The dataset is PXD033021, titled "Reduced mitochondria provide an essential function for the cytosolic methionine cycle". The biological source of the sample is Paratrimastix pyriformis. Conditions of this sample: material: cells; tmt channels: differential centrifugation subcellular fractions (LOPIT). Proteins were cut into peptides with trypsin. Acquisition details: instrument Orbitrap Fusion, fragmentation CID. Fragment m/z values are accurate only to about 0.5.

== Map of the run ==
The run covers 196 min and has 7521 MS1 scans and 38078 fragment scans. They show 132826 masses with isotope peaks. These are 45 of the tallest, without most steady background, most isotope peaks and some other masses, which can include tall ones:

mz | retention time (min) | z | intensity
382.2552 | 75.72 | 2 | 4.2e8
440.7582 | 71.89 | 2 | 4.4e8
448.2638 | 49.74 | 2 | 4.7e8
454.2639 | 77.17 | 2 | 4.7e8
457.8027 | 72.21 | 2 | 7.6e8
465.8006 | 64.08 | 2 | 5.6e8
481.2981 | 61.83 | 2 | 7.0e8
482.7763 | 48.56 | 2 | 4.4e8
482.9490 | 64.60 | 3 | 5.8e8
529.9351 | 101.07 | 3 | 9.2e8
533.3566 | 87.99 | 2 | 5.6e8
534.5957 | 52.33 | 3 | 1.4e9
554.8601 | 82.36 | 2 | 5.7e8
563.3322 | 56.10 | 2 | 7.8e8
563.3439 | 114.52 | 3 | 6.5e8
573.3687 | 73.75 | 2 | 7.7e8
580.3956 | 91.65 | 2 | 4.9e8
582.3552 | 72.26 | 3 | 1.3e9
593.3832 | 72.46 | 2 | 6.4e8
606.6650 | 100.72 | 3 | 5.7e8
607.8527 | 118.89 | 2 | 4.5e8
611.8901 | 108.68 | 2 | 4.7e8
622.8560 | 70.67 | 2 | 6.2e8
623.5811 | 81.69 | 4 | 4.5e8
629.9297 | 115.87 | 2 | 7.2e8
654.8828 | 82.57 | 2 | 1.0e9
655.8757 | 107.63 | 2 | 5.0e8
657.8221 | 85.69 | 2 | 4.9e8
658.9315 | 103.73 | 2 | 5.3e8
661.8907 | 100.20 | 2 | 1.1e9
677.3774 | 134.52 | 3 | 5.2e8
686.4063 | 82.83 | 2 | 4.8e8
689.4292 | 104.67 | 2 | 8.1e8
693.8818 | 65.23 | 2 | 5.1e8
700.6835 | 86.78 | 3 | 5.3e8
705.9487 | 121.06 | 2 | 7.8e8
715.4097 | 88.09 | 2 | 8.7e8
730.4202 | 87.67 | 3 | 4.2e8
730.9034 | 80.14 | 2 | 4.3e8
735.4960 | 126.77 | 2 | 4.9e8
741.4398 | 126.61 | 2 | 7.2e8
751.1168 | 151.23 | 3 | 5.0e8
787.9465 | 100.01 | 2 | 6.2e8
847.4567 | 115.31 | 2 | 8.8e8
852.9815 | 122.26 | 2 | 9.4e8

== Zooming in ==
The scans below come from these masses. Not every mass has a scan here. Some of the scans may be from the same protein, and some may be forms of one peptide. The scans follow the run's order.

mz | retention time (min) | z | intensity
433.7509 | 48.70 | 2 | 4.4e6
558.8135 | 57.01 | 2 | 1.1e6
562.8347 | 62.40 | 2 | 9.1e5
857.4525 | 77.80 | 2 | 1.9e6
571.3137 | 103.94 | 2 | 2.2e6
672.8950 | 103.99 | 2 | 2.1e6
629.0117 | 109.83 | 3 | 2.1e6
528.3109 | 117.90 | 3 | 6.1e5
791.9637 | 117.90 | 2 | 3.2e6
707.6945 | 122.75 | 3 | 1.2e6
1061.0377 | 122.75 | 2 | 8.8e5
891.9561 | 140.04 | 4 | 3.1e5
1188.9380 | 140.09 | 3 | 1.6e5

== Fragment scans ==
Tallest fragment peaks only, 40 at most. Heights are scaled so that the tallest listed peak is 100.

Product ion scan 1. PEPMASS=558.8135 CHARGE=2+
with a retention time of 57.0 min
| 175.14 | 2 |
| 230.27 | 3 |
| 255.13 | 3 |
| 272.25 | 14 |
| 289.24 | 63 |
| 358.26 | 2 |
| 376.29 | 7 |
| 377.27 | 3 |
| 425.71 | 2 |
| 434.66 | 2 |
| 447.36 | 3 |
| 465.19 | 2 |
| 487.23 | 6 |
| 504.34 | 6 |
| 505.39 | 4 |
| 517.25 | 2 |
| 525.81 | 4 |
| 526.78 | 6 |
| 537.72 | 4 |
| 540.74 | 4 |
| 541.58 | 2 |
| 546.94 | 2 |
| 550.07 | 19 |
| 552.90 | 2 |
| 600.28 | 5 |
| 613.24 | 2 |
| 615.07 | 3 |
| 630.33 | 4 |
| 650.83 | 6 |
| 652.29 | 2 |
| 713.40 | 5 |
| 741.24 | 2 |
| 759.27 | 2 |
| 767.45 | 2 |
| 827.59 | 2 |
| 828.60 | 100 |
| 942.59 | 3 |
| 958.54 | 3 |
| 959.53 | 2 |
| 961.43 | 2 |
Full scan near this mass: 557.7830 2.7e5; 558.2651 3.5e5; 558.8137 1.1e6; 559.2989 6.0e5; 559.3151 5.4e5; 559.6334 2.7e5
Peak identities:
175.14 y(1)
289.24 y(2)
630.33 y(5)
759.27 y(6)
358.26 b(1)
487.23 b(2)
600.28 b(3)
713.40 b(4)
828.60 b(5)
942.59 b(6)
272.25 y(2)-NH3
613.24 y(5)-NH3
741.24 y(6)-H2O
550.07 parent-H2O²⁺
ID: (tmt)-QEILDNR (very strong)

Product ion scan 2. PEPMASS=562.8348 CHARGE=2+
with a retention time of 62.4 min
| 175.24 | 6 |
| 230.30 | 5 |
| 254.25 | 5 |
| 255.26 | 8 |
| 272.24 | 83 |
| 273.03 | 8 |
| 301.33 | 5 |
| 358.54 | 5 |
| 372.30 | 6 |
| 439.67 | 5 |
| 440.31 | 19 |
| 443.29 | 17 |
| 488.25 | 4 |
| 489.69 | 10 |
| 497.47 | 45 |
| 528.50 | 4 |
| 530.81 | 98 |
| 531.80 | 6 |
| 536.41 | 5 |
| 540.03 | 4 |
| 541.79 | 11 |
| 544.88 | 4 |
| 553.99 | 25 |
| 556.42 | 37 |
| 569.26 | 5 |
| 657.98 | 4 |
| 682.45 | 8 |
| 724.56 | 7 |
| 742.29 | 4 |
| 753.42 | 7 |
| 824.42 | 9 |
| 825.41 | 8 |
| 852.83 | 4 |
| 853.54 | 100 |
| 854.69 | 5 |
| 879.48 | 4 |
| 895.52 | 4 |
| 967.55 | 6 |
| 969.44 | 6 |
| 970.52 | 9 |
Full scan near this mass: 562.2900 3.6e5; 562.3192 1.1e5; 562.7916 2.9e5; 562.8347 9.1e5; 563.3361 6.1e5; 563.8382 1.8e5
Peak identities:
175.24 y(1)
272.24 y(2)
569.26 y(5)
682.45 y(6)
753.42 y(7)
824.42 y(8)
301.33 b(1)
372.30 b(2)
443.29 b(3)
556.42 b(4)
724.56 b(6)
853.54 b(7)
254.25 y(2)-H2O
255.26 y(2)-NH3
528.50 a(4)
553.99 parent-H2O²⁺
854.69 b(7) iso1
ID: (tmt)-AAALPAEPR (very strong)

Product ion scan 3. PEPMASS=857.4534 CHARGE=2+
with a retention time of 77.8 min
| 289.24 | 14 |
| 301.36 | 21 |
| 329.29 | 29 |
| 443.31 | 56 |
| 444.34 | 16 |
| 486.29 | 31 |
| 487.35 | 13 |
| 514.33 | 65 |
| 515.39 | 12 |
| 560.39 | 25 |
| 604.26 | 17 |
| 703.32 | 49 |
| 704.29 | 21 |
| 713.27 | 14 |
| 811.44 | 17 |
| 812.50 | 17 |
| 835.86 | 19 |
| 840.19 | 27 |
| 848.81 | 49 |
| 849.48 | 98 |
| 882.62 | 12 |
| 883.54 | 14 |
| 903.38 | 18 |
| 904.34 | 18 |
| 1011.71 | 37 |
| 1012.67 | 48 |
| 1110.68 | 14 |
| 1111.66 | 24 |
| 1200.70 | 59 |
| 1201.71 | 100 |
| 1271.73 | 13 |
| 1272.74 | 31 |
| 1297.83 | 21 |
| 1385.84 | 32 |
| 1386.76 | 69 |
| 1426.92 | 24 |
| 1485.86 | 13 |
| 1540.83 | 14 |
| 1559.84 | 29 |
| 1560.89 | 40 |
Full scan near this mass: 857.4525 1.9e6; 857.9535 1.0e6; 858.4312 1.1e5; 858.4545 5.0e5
Peak identities:
289.24 y(2)
604.26 y(5)
703.32 y(6)
903.38 y(8)
1200.70 y(11)
1271.73 y(12)
1385.84 y(13)
329.29 b(1)
443.31 b(2)
514.33 b(3)
811.44 b(6)
882.62 b(7)
1011.71 b(8)
1110.68 b(9)
301.36 a(1)
486.29 a(3)
848.81 parent-H2O²⁺
444.34 b(2) iso1
515.39 b(3) iso1
704.29 y(6) iso1
ID: (tmt)-VNAPTVAEVGEENR (very strong)

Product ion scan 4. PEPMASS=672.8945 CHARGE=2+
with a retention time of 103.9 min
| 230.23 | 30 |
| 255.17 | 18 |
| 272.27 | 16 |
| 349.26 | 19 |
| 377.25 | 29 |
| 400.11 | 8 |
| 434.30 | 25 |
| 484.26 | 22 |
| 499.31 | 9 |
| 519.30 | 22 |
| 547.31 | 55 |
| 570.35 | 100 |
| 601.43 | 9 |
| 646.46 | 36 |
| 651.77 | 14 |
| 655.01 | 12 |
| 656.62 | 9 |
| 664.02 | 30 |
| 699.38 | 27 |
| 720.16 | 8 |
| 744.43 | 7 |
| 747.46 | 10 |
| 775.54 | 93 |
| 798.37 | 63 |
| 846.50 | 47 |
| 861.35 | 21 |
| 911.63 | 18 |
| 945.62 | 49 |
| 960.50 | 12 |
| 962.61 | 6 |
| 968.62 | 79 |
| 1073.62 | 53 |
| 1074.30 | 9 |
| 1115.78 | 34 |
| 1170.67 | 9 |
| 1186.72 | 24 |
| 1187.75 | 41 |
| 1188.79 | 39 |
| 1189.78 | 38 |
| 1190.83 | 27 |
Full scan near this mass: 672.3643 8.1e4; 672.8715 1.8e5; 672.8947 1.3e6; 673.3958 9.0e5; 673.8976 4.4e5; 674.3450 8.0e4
Peak identities:
272.27 y(2)
400.11 y(3)
499.31 y(4)
570.35 y(5)
699.38 y(6)
798.37 y(7)
911.63 y(8)
968.62 y(9)
377.25 b(1)
434.30 b(2)
547.31 b(3)
646.46 b(4)
775.54 b(5)
846.50 b(6)
945.62 b(7)
1073.62 b(8)
1170.67 b(9)
255.17 y(2)-NH3
349.26 a(1)
519.30 a(3)
747.46 a(5)
664.02 parent-H2O²⁺
ID: (tmt)-FGIVEAVQPR (very strong)

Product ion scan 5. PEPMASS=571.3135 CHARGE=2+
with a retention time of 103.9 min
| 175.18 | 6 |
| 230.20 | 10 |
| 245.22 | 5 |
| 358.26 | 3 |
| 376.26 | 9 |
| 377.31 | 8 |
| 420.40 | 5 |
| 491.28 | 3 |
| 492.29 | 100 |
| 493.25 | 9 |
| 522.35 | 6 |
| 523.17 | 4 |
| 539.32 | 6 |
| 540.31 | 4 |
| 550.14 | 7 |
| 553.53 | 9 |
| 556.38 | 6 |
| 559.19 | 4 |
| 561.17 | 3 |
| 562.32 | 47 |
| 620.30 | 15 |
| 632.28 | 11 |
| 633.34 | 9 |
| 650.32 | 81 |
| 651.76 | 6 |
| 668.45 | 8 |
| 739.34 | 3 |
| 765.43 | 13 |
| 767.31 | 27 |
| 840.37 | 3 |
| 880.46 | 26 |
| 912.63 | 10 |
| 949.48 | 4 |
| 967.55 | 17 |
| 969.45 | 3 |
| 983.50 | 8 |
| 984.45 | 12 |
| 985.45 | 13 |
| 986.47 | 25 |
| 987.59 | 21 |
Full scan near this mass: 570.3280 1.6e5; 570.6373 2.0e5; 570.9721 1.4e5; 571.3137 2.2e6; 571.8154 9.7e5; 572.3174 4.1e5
Peak identities:
175.18 y(1)
522.35 y(4)
650.32 y(5)
765.43 y(6)
377.31 b(1)
492.29 b(2)
620.30 b(3)
767.31 b(4)
880.46 b(5)
967.55 b(6)
245.22 y(2)-NH3
358.26 y(3)-NH3
949.48 b(6)-H2O
739.34 a(4)
562.32 parent-H2O²⁺
493.25 b(2) iso1
ID: (tmt)-FDQFLSR (very strong)

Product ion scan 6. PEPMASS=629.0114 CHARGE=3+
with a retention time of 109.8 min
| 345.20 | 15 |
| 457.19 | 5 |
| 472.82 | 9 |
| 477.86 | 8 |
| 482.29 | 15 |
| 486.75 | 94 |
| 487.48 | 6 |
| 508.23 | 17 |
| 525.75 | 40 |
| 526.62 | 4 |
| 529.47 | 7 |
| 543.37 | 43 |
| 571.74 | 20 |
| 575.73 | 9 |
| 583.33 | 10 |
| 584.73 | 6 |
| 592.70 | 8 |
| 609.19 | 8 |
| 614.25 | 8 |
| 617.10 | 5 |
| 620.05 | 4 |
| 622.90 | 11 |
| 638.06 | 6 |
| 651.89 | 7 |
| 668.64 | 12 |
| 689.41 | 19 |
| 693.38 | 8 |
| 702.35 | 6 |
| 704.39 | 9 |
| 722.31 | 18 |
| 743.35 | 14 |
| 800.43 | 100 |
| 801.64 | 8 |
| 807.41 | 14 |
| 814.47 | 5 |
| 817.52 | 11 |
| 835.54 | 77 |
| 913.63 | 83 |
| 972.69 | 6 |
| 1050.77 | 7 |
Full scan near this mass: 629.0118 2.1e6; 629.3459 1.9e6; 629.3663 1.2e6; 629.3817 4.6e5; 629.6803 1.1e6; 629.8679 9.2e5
Peak identities:
482.29 y(4)
583.33 y(5)
743.35 y(6)
800.43 y(7)
913.63 y(8)
457.19 y(8)²⁺
525.75 y(9)²⁺
689.41 y(12)²⁺
508.23 b(2)
722.31 b(4)
835.54 b(5)
972.69 b(6)
486.75 b(6)²⁺
543.37 b(7)²⁺
571.74 b(8)²⁺
651.89 b(9)²⁺
702.35 b(10)²⁺
807.41 b(12)²⁺
704.39 b(4)-H2O
817.52 b(5)-H2O
693.38 b(10)-H2O²⁺
ID: (tmt)-YDLTIHLGC(cam)TPLPR (very strong)

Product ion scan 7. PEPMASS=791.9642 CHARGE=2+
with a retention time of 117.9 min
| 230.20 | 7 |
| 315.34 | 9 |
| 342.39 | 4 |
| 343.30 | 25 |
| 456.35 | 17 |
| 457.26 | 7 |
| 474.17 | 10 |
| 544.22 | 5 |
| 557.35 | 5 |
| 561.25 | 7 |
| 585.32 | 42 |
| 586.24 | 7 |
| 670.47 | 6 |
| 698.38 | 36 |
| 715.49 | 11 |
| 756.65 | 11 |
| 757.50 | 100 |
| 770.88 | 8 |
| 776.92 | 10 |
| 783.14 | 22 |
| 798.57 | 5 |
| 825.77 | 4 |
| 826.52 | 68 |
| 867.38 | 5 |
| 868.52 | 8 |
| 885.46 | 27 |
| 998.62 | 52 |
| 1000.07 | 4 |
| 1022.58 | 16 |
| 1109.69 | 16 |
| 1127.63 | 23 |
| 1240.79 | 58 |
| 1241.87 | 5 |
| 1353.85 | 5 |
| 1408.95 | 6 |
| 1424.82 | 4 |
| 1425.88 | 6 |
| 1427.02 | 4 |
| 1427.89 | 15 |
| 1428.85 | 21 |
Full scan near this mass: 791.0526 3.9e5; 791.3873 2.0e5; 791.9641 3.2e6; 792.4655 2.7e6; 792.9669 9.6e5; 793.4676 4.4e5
Peak identities:
474.17 y(4)
561.25 y(5)
757.50 y(7)
885.46 y(8)
998.62 y(9)
1127.63 y(10)
1240.79 y(11)
343.30 b(1)
456.35 b(2)
585.32 b(3)
698.38 b(4)
826.52 b(5)
1022.58 b(7)
1109.69 b(8)
1408.95 b(11)
544.22 y(5)-NH3
867.38 y(8)-H2O
868.52 y(8)-NH3
315.34 a(1)
557.35 a(3)
670.47 a(4)
798.57 a(5)
783.14 parent-H2O²⁺
586.24 b(3) iso1
1241.87 y(11) iso1
ID: (tmt)-ILELQPVSPAMR (very strong)

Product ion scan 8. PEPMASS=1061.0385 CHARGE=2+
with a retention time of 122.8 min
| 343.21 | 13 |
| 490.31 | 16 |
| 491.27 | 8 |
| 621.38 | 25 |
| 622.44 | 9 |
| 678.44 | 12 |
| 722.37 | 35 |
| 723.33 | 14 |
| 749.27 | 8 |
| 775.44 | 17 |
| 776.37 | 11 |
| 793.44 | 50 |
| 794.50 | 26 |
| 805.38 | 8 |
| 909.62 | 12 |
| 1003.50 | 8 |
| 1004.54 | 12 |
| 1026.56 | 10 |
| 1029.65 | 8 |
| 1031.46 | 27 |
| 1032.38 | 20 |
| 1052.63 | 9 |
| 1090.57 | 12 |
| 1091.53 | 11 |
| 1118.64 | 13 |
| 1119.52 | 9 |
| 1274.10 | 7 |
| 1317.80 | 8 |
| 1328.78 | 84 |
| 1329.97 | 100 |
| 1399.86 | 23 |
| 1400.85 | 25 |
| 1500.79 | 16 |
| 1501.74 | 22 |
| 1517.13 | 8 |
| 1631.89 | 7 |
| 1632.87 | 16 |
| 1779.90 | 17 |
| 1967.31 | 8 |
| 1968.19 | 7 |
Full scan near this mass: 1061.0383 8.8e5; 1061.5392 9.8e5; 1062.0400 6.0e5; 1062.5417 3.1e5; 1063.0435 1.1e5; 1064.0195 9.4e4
Peak identities:
805.38 y(8)
1031.46 y(10)
1118.64 y(11)
1328.78 y(13)
1399.86 y(14)
1500.79 y(15)
1631.89 y(16)
343.21 b(1)
490.31 b(2)
621.38 b(3)
722.37 b(4)
793.44 b(5)
1003.50 b(7)
1090.57 b(8)
775.44 b(5)-H2O
622.44 b(3) iso1
723.33 b(4) iso1
776.37 b(5)-H2O iso1
794.50 b(5) iso1
1032.38 y(10) iso1
1119.52 y(11) iso1
1400.85 y(14) iso1
ID: (tmt)-LFMTAPLSPEC(cam)GAEAAAR (strong)

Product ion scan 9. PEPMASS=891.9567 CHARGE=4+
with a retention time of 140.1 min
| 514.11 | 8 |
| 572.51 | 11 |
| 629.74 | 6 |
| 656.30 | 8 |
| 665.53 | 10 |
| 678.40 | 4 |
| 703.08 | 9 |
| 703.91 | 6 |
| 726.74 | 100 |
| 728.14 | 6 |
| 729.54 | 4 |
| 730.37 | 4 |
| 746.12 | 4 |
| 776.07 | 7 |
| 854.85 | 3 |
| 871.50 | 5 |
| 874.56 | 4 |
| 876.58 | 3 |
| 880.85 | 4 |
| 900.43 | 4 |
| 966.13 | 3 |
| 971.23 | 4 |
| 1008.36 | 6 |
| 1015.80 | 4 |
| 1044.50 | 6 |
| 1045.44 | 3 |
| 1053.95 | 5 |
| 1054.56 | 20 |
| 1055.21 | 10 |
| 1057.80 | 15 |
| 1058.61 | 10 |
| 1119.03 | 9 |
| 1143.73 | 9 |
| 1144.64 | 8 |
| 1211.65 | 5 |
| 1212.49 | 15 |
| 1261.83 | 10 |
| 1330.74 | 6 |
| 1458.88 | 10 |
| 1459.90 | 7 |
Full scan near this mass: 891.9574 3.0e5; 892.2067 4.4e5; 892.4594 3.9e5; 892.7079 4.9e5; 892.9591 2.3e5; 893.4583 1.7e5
Peak identities:
726.74 y(14)²⁺
776.07 y(15)²⁺
1053.95 y(20)²⁺
703.08 y(20)³⁺
1119.03 y(21)²⁺
1211.65 y(22)²⁺
729.54 b(5)
1044.50 b(8)
1143.73 b(9)
572.51 b(9)²⁺
665.53 b(10)²⁺
1458.88 b(11)
1008.36 b(16)²⁺
1057.80 b(17)²⁺
1045.44 b(8) iso1
1144.64 b(9) iso1
1459.90 b(11) iso1
ID: (tmt)-DGTILESVVWEPEC(cam)GLVPPPPPSHPADGNLR (strong)

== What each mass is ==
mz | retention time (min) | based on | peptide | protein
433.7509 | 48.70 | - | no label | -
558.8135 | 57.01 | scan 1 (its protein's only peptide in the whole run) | (tmt)-QEILDNR | UDP-glycosyltransferase TURAN (A0ABQ8ULF1) (rests on one peptide)
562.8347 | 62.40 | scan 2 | (tmt)-AAALPAEPR | Cap-specific mRNA (nucleoside-2'-O-)-methyltransferase 2 (A0ABQ8UHI6)
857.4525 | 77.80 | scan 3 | (tmt)-VNAPTVAEVGEENR | Nucleolar RNA-associated family protein (A0ABQ8U1U5)
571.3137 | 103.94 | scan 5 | (tmt)-FDQFLSR | Cap-specific mRNA (nucleoside-2'-O-)-methyltransferase 2 (A0ABQ8UHI6)
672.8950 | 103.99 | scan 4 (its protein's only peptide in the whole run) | (tmt)-FGIVEAVQPR | Tripartite motif-containing protein 10 (A0ABQ8USV0) (rests on one peptide)
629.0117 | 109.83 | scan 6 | (tmt)-YDLTIHLGC(cam)TPLPR | Nucleolar RNA-associated family protein (A0ABQ8U1U5)
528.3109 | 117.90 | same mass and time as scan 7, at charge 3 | (tmt)-ILELQPVSPAMR | Nucleolar RNA-associated family protein (A0ABQ8U1U5)
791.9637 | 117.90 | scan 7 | (tmt)-ILELQPVSPAMR | Nucleolar RNA-associated family protein (A0ABQ8U1U5)
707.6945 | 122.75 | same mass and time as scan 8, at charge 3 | (tmt)-LFMTAPLSPEC(cam)GAEAAAR | Nucleolar RNA-associated family protein (A0ABQ8U1U5)
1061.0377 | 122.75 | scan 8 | (tmt)-LFMTAPLSPEC(cam)GAEAAAR | Nucleolar RNA-associated family protein (A0ABQ8U1U5)
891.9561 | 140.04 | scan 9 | (tmt)-DGTILESVVWEPEC(cam)GLVPPPPPSHPADGNLR | Nucleolar RNA-associated family protein (A0ABQ8U1U5)
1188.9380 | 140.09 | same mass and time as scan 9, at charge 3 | (tmt)-DGTILESVVWEPEC(cam)GLVPPPPPSHPADGNLR | Nucleolar RNA-associated family protein (A0ABQ8U1U5)

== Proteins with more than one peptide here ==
- Scans 2 and 5: 2 peptides of Cap-specific mRNA (nucleoside-2'-O-)-methyltransferase 2 (PAPYR_7703, A0ABQ8UHI6). These scans cover residues 299-305 and 618-626 of its 998 residues.
- Scans 3, 6, 7, 8 and 9: 5 peptides of Nucleolar RNA-associated family protein (PAPYR_12486, A0ABQ8U1U5). These scans cover residues 560-577, 621-634, 775-805, 838-851 and 900-911 of its 1499 residues.